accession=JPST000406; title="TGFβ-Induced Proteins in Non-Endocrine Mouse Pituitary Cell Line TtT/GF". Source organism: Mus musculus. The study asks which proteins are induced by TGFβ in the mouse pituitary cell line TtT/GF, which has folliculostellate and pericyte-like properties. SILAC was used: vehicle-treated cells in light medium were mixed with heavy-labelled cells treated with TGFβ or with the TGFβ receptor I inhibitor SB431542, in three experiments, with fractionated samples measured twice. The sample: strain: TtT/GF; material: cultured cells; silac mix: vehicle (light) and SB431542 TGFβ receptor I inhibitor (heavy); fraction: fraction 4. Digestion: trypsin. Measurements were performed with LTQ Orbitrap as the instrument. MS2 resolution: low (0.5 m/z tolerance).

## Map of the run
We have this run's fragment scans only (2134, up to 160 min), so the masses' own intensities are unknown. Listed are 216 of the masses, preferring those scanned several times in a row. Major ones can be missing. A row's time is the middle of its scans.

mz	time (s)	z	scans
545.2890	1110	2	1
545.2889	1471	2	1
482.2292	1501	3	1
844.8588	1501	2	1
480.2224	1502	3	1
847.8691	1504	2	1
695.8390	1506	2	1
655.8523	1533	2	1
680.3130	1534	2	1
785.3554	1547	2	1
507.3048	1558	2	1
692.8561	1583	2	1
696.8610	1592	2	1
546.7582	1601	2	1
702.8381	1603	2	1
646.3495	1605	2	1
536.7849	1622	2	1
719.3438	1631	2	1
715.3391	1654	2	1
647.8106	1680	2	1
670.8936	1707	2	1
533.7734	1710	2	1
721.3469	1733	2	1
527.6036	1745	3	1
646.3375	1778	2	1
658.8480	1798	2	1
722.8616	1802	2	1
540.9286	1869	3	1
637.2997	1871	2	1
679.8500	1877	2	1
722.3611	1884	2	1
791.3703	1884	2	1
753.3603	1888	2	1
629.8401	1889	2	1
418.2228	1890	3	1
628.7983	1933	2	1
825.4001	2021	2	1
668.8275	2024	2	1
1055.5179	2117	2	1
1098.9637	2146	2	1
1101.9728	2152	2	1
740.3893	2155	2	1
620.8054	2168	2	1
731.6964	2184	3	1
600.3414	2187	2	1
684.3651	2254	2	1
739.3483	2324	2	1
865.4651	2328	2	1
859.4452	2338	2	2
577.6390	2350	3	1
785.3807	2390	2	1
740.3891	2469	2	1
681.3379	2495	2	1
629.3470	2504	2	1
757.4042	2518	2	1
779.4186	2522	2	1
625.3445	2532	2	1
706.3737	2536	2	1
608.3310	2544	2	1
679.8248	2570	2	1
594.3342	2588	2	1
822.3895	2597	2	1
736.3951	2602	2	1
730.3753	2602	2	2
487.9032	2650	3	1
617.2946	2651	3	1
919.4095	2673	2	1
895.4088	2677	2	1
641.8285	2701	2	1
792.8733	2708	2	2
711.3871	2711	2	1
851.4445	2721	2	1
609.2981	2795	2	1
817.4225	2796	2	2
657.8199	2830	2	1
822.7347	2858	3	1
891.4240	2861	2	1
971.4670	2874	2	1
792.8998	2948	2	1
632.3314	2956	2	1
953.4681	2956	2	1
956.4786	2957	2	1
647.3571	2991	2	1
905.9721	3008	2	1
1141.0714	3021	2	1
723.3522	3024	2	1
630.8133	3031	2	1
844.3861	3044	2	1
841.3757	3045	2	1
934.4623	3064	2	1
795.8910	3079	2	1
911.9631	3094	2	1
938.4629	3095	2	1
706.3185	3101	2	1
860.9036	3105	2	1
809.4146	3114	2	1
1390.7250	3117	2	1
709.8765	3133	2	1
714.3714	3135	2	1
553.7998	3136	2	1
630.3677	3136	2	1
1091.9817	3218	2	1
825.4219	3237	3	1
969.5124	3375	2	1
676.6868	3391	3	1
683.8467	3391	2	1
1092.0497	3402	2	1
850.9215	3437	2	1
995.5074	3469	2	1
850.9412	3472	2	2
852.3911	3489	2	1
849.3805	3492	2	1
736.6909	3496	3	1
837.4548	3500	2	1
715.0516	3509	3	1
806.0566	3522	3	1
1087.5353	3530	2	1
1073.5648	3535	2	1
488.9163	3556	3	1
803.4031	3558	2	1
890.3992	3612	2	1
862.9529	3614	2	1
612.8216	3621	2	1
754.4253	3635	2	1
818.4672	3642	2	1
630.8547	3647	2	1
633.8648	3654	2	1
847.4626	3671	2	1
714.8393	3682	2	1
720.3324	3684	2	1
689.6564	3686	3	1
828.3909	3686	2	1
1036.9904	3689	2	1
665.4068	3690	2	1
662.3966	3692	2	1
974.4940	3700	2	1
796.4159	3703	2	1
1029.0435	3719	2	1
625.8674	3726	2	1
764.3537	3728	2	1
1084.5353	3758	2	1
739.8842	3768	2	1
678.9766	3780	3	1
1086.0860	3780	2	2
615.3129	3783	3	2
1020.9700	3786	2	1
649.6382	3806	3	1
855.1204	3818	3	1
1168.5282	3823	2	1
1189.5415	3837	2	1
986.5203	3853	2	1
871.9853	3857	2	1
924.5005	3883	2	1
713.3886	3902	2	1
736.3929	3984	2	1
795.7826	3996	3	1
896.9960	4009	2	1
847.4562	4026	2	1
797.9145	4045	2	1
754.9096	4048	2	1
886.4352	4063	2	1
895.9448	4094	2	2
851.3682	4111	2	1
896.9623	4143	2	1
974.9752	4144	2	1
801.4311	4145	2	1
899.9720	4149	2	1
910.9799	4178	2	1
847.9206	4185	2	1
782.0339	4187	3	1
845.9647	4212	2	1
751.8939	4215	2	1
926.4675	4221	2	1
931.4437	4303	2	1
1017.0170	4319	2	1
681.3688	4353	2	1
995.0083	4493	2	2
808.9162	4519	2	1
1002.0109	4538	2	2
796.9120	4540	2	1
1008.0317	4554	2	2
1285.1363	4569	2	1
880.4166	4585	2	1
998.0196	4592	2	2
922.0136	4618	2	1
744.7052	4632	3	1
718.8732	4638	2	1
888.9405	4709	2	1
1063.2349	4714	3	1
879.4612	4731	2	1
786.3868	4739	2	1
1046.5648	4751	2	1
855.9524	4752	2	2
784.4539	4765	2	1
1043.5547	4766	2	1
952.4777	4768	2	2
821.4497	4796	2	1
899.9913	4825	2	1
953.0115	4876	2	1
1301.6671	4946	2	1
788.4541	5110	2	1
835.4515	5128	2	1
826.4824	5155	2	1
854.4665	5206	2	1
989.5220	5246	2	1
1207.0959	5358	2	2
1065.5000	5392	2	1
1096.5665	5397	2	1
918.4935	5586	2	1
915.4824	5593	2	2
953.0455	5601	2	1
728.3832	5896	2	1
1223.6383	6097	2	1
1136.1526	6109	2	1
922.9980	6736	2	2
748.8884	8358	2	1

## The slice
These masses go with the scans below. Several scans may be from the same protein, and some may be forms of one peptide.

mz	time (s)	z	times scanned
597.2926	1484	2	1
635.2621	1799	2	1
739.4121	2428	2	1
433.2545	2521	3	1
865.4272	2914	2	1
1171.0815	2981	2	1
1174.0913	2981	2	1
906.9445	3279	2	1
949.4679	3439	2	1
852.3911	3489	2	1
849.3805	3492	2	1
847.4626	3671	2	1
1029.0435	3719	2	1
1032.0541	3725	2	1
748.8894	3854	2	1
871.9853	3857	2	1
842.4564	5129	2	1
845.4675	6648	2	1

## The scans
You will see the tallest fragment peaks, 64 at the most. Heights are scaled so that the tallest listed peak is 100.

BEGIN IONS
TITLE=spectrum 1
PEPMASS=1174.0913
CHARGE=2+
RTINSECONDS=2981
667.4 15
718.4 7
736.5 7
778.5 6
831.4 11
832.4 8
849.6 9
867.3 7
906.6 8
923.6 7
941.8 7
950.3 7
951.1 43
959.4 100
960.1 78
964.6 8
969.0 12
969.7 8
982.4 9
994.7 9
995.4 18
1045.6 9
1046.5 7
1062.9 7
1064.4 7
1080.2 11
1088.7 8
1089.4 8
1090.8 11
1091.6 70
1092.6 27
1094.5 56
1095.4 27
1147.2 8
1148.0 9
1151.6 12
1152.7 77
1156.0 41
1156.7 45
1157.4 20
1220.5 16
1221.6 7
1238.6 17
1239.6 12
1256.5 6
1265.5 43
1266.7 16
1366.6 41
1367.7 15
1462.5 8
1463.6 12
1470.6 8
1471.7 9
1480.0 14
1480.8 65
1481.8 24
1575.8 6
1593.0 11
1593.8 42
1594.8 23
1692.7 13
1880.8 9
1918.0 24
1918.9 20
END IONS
Rank 1: LGSTAPQVLNTSSPAQQAENEAK[Label:13C(6)]
Estimated probability: 99%
Alternative assignments: none found
Protein: NSFL1 cofactor p47 (Nsfl1c, Q9CZ44)
Ions assigned:
667.4: y6
923.6: y8
994.7: y9
1091.6: y10
1265.5: y12
1366.6: y13
1480.8: y14
1593.8: y15
1692.7: y16
1918.0: y18
959.4: y18^2+
995.4: y19^2+
1045.6: y20^2+
1089.4: y21^2+
867.3: b9
1256.5: b13
1880.8: b19
778.5: y7-NH3
906.6: y8-NH3
1575.8: y15-H2O
1080.2: y21-H2O^2+
736.5: b8-H2O
849.6: b9-H2O
964.6: b10-NH3
1064.4: b11-H2O
1151.6: b12-H2O
1238.6: b13-H2O
1092.6: y10 isotope
1266.7: y12 isotope
1367.7: y13 isotope
1481.8: y14 isotope
1594.8: y15 isotope
1918.9: y18 isotope

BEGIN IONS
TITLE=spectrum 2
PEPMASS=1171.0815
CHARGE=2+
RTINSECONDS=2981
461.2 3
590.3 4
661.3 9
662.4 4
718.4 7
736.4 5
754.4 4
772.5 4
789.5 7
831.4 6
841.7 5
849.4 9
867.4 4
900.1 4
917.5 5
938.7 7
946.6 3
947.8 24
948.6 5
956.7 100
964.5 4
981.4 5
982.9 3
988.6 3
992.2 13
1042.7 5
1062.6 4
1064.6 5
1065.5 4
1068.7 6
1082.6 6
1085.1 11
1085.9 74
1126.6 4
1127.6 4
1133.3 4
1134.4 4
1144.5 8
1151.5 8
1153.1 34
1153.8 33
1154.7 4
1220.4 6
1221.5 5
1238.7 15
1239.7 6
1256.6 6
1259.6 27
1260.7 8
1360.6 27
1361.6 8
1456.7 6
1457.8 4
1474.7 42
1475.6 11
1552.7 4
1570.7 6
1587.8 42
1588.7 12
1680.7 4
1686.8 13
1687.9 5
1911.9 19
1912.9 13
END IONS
Compared with scan 1, the neutral mass is about 6.02 Da lighter. Shared peaks include that scan's b9 and b13. Moved by the same mass: that scan's y6 to 661.3, y8 to 917.5, y9 to 988.6, y12 to 1259.6, y13 to 1360.6.
Rank 1: LGSTAPQVLNTSSPAQQAENEAK
Estimated probability: 99%
Alternative assignments: none found
Protein: NSFL1 cofactor p47 (Nsfl1c, Q9CZ44)
Ions assigned:
461.2: y4
590.3: y5
661.3: y6
789.5: y7
917.5: y8
988.6: y9
1259.6: y12
1360.6: y13
1474.7: y14
1587.8: y15
1686.8: y16
1911.9: y18
956.7: y18^2+
992.2: y19^2+
1042.7: y20^2+
1085.9: y21^2+
754.4: b8
867.4: b9
981.4: b10
1082.6: b11
1256.6: b13
1552.7: b16
1680.7: b17
1456.7: y14-H2O
1570.7: y15-NH3
736.4: b8-H2O
849.4: b9-H2O
964.5: b10-NH3
1064.6: b11-H2O
1151.5: b12-H2O
1238.7: b13-H2O
662.4: y6 isotope
1260.7: y12 isotope
1361.6: y13 isotope
1475.6: y14 isotope
1588.7: y15 isotope
1687.9: y16 isotope
1912.9: y18 isotope

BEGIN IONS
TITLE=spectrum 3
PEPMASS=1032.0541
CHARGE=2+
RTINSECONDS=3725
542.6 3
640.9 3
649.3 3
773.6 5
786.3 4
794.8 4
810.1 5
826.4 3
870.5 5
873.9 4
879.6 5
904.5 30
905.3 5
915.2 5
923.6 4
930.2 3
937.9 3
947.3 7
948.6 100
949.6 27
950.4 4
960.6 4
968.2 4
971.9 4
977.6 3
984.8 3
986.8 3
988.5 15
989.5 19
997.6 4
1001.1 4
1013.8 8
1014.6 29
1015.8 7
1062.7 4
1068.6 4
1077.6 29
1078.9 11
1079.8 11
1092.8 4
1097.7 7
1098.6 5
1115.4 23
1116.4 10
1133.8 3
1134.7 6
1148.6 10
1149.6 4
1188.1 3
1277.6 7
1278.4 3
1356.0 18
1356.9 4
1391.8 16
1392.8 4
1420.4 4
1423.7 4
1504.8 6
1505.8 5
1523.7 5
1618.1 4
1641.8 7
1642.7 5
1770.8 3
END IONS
Rank 1: ASSSILINEAEPTTNIQIR[Label:13C(6)]
Estimated probability: 99%
Alternative assignments: none found
Protein: NSFL1 cofactor p47 (Nsfl1c, Q9CZ44)
Ions assigned:
649.3: y5
948.6: y8
1077.6: y9
1148.6: y10
1277.6: y11
1391.8: y12
1504.8: y13
786.3: b8
1115.4: b11
1641.8: b16
949.6: y8 isotope
1116.4: b11 isotope
1149.6: y10 isotope
1392.8: y12 isotope
1505.8: y13 isotope
1642.7: b16 isotope

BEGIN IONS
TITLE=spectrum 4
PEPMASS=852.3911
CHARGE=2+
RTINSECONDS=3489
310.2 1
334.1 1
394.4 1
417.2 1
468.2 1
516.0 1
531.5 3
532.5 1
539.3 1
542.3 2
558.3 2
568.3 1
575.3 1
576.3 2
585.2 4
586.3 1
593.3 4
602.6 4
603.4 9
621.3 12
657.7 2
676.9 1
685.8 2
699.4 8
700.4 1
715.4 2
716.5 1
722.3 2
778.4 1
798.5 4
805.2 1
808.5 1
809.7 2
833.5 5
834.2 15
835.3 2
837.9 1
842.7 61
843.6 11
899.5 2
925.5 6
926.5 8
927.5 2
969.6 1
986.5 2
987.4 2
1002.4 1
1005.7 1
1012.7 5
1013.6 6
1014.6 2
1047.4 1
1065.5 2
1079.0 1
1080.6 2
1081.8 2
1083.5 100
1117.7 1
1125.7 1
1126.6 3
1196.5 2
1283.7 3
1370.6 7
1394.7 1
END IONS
Rank 1: FWSSLPSTVC[Carbamidomethyl]NDER[Label:13C(6)]
Estimated probability: 99%
Alternative assignments: none found
Protein: Glypican-4 (Gpc4, P51655)
Ions assigned:
699.4: y5
798.5: y6
986.5: y8
1083.5: y9
1196.5: y10
1283.7: y11
1370.6: y12
621.3: b5
603.4: b5-H2O
593.3: a5

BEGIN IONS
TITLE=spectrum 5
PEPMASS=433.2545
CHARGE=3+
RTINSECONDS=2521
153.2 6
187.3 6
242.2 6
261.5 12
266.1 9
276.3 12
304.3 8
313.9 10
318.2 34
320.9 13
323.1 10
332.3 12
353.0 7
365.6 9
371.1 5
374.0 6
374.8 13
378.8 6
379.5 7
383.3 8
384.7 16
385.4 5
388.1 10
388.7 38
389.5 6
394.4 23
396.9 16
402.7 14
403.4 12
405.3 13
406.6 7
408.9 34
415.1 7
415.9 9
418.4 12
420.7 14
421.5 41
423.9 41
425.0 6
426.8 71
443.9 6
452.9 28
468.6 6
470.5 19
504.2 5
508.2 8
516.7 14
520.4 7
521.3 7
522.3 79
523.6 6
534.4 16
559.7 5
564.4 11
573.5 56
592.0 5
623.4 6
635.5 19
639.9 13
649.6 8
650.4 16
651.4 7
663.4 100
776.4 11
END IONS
Rank 1: R[Label:13C(6)]LEEELQQLK[Label:13C(6)]
Estimated probability: 99%
Alternative assignments: none found
Protein: Cytoskeleton-associated protein 4 (Ckap4, Q8BMK4)
Ions assigned:
153.2: y1
394.4: y3
522.3: y4
635.5: y5
318.2: y5^2+
276.3: b2
405.3: b3
534.4: b4
663.4: b5
332.3: b5^2+
776.4: b6
388.7: b6^2+
452.9: b7^2+
516.7: b8^2+
573.5: b9^2+
564.4: b9-H2O^2+

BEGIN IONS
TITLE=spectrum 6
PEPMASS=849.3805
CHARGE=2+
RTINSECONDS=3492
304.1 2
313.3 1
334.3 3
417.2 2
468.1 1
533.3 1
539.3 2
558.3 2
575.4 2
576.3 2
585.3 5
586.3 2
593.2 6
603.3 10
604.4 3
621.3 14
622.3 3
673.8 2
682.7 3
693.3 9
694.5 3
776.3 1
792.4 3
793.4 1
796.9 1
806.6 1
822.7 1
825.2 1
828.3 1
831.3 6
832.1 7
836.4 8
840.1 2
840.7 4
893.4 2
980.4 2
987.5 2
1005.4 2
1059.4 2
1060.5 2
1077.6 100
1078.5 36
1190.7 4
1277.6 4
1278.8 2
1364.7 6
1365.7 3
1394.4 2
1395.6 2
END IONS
Compared with scan 4, the neutral mass is about 6.02 Da lighter. Shared peaks include that scan's b5. Shifted by that mass: that scan's y5 to 693.3, y6 to 792.4, y8 to 980.4, y9 to 1077.6, y10 to 1190.7.
Rank 1: FWSSLPSTVC[Carbamidomethyl]NDER
Estimated probability: 99%
Alternative assignments: none found
Protein: Glypican-4 (Gpc4, P51655)
Ions assigned:
533.3: y4
693.3: y5
792.4: y6
893.4: y7
980.4: y8
1077.6: y9
539.3: y9^2+
1190.7: y10
1277.6: y11
1364.7: y12
334.3: b2
621.3: b5
603.3: b5-H2O
987.5: b9-H2O
593.2: a5
622.3: b5 isotope
793.4: y6 isotope
1078.5: y9 isotope
1278.8: y11 isotope
1365.7: y12 isotope

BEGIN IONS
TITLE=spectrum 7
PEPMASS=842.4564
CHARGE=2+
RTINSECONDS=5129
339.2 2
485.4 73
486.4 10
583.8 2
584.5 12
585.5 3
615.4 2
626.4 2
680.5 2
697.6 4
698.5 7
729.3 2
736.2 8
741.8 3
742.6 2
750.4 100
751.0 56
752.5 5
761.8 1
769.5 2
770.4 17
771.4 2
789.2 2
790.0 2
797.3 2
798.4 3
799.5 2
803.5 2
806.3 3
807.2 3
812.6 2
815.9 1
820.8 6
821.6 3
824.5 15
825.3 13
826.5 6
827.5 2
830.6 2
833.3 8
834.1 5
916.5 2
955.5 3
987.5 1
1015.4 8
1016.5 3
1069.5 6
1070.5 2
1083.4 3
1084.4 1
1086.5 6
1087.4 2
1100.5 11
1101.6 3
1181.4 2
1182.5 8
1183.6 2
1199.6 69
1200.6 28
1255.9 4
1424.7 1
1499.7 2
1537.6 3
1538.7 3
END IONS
Rank 1: ALPFWNEEIVPQIK
Estimated probability: 99%
Alternative assignments: none found
Protein: Phosphoglycerate mutase 1 (Pgam1, Q9DBJ1)
Ions assigned:
485.4: y4
584.5: y5
697.6: y6
955.5: y8
1069.5: y9
1255.9: y10
1499.7: y12
750.4: y12^2+
807.2: y13^2+
987.5: b8
1100.5: b9
1199.6: b10
1537.6: b13
1182.5: b10-NH3
486.4: y4 isotope
585.5: y5 isotope
1070.5: y9 isotope
1101.6: b9 isotope
1183.6: b10-NH3 isotope
1200.6: b10 isotope
1538.7: b13 isotope

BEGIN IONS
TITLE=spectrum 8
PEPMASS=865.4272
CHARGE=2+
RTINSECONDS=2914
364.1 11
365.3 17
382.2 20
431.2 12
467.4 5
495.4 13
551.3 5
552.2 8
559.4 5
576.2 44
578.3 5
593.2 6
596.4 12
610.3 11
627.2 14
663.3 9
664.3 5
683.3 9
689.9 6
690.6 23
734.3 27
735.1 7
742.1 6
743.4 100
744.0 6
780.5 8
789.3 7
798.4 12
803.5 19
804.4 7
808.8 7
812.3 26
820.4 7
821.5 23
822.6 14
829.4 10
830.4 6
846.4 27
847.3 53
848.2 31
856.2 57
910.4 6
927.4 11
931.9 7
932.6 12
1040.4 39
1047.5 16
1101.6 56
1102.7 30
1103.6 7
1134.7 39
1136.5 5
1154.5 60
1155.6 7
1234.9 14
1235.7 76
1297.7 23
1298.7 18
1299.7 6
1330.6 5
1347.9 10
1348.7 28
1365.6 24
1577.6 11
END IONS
Rank 1: LMHLTSDELNPNPDK[Label:13C(6)]
Estimated probability: 99%
Alternative assignments: none found
Protein: NudC domain-containing protein 1 (Nudcd1, Q6PIP5)
Ions assigned:
365.3: y3
576.2: y5
690.6: y6
803.5: y7
932.6: y8
1047.5: y9
1134.7: y10
1235.7: y11
1348.7: y12
743.4: y13^2+
808.8: y14^2+
382.2: b3
495.4: b4
596.4: b5
683.3: b6
798.4: b7
927.4: b8
1040.4: b9
1154.5: b10
1365.6: b12
1577.6: b14
1330.6: y12-H2O
364.1: b3-H2O
578.3: b5-H2O
910.4: b8-NH3
1136.5: b10-H2O
467.4: a4
856.2: parent-H2O^2+
804.4: y7 isotope
1155.6: b10 isotope

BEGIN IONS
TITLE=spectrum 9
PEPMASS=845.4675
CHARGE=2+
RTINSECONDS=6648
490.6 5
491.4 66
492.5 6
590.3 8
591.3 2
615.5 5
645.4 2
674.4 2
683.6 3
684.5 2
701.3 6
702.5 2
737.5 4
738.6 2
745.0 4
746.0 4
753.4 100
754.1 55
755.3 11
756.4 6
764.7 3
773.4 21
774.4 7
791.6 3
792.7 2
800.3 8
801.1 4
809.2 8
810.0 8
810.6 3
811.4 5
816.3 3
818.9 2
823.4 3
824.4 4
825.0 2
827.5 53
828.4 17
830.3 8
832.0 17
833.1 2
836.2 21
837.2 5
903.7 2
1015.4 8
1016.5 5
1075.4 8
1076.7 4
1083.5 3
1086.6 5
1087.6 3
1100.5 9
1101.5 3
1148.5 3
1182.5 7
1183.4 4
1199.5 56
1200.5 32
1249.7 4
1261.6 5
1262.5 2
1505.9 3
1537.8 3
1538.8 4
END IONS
Compared with scan 7, the neutral mass is about 6.02 Da heavier. The peaks in common include that scan's b9, b10 and b13. Moved by the same mass: that scan's y4 to 491.4, y5 to 590.3, y9 to 1075.4, y10 to 1261.6, y12 to 1505.9.
Rank 1: ALPFWNEEIVPQIK[Label:13C(6)]
Estimated probability: 99%
Alternative assignments: none found
Protein: Phosphoglycerate mutase 1 (Pgam1, Q9DBJ1)
Ions assigned:
491.4: y4
590.3: y5
1075.4: y9
1261.6: y10
1505.9: y12
753.4: y12^2+
1100.5: b9
1199.5: b10
1537.8: b13
1083.5: b9-NH3
1182.5: b10-NH3
701.3: a6
836.2: parent-H2O^2+
492.5: y4 isotope
591.3: y5 isotope
1101.5: b9 isotope
1183.4: b10-NH3 isotope
1200.5: b10 isotope
1262.5: y10 isotope

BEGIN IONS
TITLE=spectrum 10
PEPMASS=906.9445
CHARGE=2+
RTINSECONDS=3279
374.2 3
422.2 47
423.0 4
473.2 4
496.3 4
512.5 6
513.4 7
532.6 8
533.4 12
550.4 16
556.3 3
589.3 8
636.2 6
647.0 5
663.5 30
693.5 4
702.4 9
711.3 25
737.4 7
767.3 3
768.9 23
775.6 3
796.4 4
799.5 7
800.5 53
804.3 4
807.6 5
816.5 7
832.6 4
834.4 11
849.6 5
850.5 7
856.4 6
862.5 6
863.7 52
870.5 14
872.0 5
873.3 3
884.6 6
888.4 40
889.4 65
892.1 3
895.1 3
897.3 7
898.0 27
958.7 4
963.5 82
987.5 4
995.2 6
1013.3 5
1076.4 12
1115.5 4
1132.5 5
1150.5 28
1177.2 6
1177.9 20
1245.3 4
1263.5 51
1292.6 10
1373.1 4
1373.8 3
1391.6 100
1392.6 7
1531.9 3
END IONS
Rank 1: YLDEDTIYHLQPSGR[Label:13C(6)]
Estimated probability: 99%
Alternative assignments: none found
Protein: S-adenosylmethionine synthase isoform type-2 (Mat2a, Q3THS6)
Ions assigned:
422.2: y4
550.4: y5
663.5: y6
800.5: y7
963.5: y8
1076.4: y9
1177.9: y10
589.3: y10^2+
1292.6: y11
647.0: y11^2+
711.3: y12^2+
768.9: y13^2+
636.2: b5
737.4: b6
850.5: b7
1013.3: b8
1150.5: b9
1263.5: b10
1391.6: b11
533.4: y5-NH3
702.4: y12-H2O^2+
374.2: b3-H2O
1132.5: b9-H2O
898.0: parent-H2O^2+
423.0: y4 isotope
1392.6: b11 isotope

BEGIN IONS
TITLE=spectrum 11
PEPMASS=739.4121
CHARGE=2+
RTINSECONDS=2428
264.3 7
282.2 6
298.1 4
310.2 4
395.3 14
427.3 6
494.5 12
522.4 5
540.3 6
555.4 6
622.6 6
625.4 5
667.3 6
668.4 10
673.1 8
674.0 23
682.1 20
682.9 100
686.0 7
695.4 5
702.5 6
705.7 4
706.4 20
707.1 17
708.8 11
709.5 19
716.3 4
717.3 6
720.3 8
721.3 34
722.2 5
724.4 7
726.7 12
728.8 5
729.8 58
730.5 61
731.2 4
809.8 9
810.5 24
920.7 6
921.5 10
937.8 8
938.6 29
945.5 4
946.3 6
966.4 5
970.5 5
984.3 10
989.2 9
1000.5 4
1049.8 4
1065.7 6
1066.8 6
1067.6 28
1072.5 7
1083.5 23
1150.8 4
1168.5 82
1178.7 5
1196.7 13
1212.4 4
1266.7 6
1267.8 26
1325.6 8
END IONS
Rank 1: IPVTEQTSQVIEK[Label:13C(6)]
Estimated probability: 99%
Alternative assignments: none found
Protein: Endoplasmic reticulum junction formation protein lunapark (Lnpk, Q7TQ95)
Ions assigned:
395.3: y3
494.5: y4
622.6: y5
709.5: y6
810.5: y7
938.6: y8
1067.6: y9
1168.5: y10
1267.8: y11
682.9: y12^2+
310.2: b3
540.3: b5
668.4: b6
1083.5: b10
1196.7: b11
1325.6: b12
264.3: y2-H2O
921.5: y8-NH3
1049.8: y9-H2O
674.0: y12-H2O^2+
522.4: b5-H2O
1065.7: b10-H2O
1178.7: b11-H2O
730.5: parent-H2O^2+

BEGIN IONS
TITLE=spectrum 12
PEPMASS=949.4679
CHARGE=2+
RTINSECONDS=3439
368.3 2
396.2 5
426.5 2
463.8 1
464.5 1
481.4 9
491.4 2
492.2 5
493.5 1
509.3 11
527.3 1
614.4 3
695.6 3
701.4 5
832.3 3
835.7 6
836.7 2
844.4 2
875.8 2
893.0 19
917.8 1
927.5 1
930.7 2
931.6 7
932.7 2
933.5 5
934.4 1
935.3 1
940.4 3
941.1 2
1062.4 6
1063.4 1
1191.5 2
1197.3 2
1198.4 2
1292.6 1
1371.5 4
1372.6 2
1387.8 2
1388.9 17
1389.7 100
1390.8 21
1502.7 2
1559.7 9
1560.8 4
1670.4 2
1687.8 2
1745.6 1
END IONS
Rank 1: LPQGLPTEETMSSTC[Carbamidomethyl]LK[Label:13C(6)]
Estimated probability: 99%
Alternative assignments: none found
Protein: Large ribosomal subunit protein uL30m (Mrpl30, Q9D7N6)
Ions assigned:
614.4: y5
701.4: y6
832.3: y7
933.5: y8
1062.4: y9
1389.7: y12
695.6: y12^2+
1559.7: y14
893.0: y16^2+
396.2: b4
509.3: b5
835.7: y15-H2O^2+
491.4: b5-H2O
492.2: b5-NH3
481.4: a5
940.4: parent-H2O^2+
934.4: y8 isotope
1063.4: y9 isotope
1390.8: y12 isotope
1560.8: y14 isotope

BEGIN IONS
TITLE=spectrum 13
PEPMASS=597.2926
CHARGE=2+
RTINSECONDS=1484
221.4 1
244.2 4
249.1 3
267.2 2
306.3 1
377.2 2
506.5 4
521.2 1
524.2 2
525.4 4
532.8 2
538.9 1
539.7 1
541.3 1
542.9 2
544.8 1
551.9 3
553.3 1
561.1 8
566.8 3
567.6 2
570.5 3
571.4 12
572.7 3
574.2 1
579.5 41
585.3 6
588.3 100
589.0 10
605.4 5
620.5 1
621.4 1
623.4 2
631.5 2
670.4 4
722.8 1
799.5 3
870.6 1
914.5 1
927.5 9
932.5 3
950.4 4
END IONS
Rank 1: EHGAEVPTEPK
Estimated probability: 99%
Alternative assignments: none found
Protein: EH domain-binding protein 1-like protein 1 (Ehbp1l1, Q99MS7)
Ions assigned:
244.2: y2
571.4: y5
670.4: y6
799.5: y7
927.5: y9
532.8: y10^2+
267.2: b2
524.2: b5
950.4: b9
249.1: b2-H2O
605.4: b6-H2O
932.5: b9-H2O
588.3: parent-H2O^2+

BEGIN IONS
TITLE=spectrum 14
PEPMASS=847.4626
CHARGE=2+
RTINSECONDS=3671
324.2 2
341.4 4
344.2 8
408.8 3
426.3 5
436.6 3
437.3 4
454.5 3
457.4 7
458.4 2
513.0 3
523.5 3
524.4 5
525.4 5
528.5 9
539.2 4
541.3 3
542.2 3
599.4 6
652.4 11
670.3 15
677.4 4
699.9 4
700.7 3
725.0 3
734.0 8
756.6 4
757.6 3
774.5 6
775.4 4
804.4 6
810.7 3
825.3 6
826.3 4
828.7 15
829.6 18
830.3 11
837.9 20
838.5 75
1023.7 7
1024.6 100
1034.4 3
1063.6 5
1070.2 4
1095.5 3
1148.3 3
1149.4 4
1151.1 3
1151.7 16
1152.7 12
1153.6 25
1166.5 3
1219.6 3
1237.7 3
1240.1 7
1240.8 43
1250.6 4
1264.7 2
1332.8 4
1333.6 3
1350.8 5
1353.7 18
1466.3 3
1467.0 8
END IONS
Rank 1: QVLLSEPQEAAALYR[Label:13C(6)]
Estimated probability: 99%
Alternative assignments: none found
Protein: Acylamino-acid-releasing enzyme (Apeh, Q8R146)
Ions assigned:
344.2: y2
457.4: y3
528.5: y4
599.4: y5
1024.6: y9
1153.6: y10
1240.8: y11
1353.7: y12
677.4: y12^2+
1467.0: y13
734.0: y13^2+
341.4: b3
454.5: b4
541.3: b5
1095.5: b10
1166.5: b11
1237.7: b12
1350.8: b13
324.2: b3-NH3
437.3: b4-NH3
523.5: b5-H2O
524.4: b5-NH3
1219.6: b12-H2O
1332.8: b13-H2O
426.3: a4
652.4: b6-H2O or y6-H2O
670.3: y6 or b6
838.5: parent-H2O^2+
458.4: y3 isotope
1333.6: b13-H2O isotope

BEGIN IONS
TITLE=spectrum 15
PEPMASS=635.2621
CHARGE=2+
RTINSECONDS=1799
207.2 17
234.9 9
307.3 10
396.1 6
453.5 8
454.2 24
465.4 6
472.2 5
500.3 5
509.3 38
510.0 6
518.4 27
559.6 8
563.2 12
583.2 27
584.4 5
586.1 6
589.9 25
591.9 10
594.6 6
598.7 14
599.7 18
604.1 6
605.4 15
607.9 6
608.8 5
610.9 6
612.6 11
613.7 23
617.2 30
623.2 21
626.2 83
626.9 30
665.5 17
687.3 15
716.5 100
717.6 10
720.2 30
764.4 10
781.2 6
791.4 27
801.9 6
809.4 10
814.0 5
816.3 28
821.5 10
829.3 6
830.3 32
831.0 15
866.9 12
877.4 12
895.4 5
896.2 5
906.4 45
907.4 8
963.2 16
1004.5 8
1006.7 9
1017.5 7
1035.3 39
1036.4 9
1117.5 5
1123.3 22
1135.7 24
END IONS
Rank 1: SFEDAHEFC[Carbamidomethyl]K
Estimated probability: 99%
Alternative assignments: none found
Protein: Secretory phospholipase A2 receptor (Pla2r1, Q62028)
Ions assigned:
454.2: y3
583.2: y4
720.2: y5
791.4: y6
396.1: y6^2+
906.4: y7
1035.3: y8
518.4: y8^2+
591.9: y9^2+
234.9: b2
687.3: b6
816.3: b7
963.2: b8
1123.3: b9
509.3: y8-H2O^2+
207.2: a2
626.2: parent-H2O^2+
907.4: y7 isotope
1036.4: y8 isotope

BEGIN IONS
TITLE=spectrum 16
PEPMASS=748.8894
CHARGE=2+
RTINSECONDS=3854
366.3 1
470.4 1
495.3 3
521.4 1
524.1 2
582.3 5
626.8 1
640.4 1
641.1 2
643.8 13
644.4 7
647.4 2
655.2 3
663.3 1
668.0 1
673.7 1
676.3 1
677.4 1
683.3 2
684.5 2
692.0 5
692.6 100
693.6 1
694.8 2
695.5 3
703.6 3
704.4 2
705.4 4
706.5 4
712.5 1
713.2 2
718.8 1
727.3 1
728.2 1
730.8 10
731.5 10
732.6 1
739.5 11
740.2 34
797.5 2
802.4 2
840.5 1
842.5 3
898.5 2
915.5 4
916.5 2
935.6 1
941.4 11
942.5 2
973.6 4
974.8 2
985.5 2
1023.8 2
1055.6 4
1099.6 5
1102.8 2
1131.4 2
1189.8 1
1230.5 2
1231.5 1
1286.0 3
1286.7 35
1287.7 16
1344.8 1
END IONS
Rank 1: IPPSEMFLSEVNK[Label:13C(6)]
Estimated probability: 99%
Alternative assignments: none found
Protein: Cysteine--tRNA ligase, cytoplasmic (Cars1, Q9ER72)
Ions assigned:
495.3: y4
582.3: y5
695.5: y6
842.5: y7
973.6: y8
1286.7: y11
643.8: y11^2+
692.6: y12^2+
655.2: b6
802.4: b7
915.5: b8
740.2: parent-H2O^2+
916.5: b8 isotope
1287.7: y11 isotope

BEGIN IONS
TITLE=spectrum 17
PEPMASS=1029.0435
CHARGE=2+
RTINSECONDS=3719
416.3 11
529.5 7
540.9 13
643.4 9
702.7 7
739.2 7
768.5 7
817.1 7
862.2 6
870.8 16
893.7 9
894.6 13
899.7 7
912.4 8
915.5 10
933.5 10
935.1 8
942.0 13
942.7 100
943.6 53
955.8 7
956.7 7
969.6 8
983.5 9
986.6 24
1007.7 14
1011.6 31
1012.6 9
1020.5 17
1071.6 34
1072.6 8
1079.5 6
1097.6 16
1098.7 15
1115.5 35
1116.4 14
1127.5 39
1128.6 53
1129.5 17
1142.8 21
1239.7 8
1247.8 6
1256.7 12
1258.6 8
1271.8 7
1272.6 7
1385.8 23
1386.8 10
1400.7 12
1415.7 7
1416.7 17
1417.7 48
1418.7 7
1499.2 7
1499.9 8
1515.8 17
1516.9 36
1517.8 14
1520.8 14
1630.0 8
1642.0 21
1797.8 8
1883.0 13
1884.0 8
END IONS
Relative to scan 3, this peptide measures about 6.02 Da lighter. The peaks in common include that scan's b11 and b16. Moved by the same mass: that scan's y5 to 643.4, y8 to 942.7, y9 to 1071.6, y10 to 1142.8, y11 to 1271.8.
Rank 1: ASSSILINEAEPTTNIQIR
Estimated probability: 99%
Alternative assignments: none found
Protein: NSFL1 cofactor p47 (Nsfl1c, Q9CZ44)
Ions assigned:
416.3: y3
529.5: y4
643.4: y5
942.7: y8
1071.6: y9
1142.8: y10
1271.8: y11
1385.8: y12
915.5: b9
986.6: b10
1115.5: b11
1642.0: b16
1883.0: b18
768.5: b8-H2O
969.6: b10-NH3
1097.6: b11-H2O
943.6: y8 isotope
1072.6: y9 isotope
1116.4: b11 isotope
1386.8: y12 isotope
1884.0: b18 isotope

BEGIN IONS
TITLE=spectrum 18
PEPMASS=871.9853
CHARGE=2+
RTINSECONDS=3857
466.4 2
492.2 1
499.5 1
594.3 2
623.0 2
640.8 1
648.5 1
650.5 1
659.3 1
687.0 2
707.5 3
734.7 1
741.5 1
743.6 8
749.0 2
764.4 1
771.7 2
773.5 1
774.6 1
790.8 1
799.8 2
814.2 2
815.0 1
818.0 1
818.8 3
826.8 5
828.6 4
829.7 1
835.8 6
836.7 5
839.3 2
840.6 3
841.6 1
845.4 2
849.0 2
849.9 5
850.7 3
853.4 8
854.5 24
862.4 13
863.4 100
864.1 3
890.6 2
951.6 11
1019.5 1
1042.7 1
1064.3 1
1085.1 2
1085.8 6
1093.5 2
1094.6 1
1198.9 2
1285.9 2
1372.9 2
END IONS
Rank 1: QEISSLK[Label:13C(6)]DELQTALR[Label:13C(6)]
Estimated probability: 99%
Alternative assignments: none found
Protein: Myosin phosphatase Rho-interacting protein (Mprip, P97434)
Ions assigned:
707.5: y6
951.6: y8
1085.8: y9
1285.9: y11
1372.9: y12
687.0: y12^2+
743.6: y13^2+
863.4: parent-H2O^2+

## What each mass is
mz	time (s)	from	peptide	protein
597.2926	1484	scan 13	EHGAEVPTEPK	Ehbp1l1
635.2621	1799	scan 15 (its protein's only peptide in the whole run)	SFEDAHEFC[Carbamidomethyl]K	Pla2r1 (rests on one peptide)
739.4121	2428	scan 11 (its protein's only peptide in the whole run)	IPVTEQTSQVIEK[Label:13C(6)]	Lnpk (rests on one peptide)
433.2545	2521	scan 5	R[Label:13C(6)]LEEELQQLK[Label:13C(6)]	Ckap4
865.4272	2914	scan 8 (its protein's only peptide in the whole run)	LMHLTSDELNPNPDK[Label:13C(6)]	Nudcd1 (rests on one peptide)
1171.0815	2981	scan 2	LGSTAPQVLNTSSPAQQAENEAK	Nsfl1c
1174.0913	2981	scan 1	LGSTAPQVLNTSSPAQQAENEAK[Label:13C(6)]	Nsfl1c
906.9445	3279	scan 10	YLDEDTIYHLQPSGR[Label:13C(6)]	Mat2a
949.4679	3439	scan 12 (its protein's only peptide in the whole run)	LPQGLPTEETMSSTC[Carbamidomethyl]LK[Label:13C(6)]	Mrpl30 (rests on one peptide)
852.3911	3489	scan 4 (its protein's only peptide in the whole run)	FWSSLPSTVC[Carbamidomethyl]NDER[Label:13C(6)]	Gpc4 (rests on one peptide)
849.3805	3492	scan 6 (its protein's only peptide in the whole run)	FWSSLPSTVC[Carbamidomethyl]NDER	Gpc4 (rests on one peptide)
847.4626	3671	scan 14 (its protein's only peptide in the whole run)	QVLLSEPQEAAALYR[Label:13C(6)]	Apeh (rests on one peptide)
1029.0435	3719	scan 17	ASSSILINEAEPTTNIQIR	Nsfl1c
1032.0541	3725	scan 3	ASSSILINEAEPTTNIQIR[Label:13C(6)]	Nsfl1c
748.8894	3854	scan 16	IPPSEMFLSEVNK[Label:13C(6)]	Cars1
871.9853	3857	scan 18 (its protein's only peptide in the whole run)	QEISSLK[Label:13C(6)]DELQTALR[Label:13C(6)]	Mprip (rests on one peptide)
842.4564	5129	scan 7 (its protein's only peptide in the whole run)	ALPFWNEEIVPQIK	Pgam1 (rests on one peptide)
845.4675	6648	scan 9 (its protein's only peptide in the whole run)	ALPFWNEEIVPQIK[Label:13C(6)]	Pgam1 (rests on one peptide)

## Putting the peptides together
- Scans 1, 2, 3 and 17: 2 peptides of NSFL1 cofactor p47 (Nsfl1c, Q9CZ44). These scans cover residues 260-301 of its 370 residues.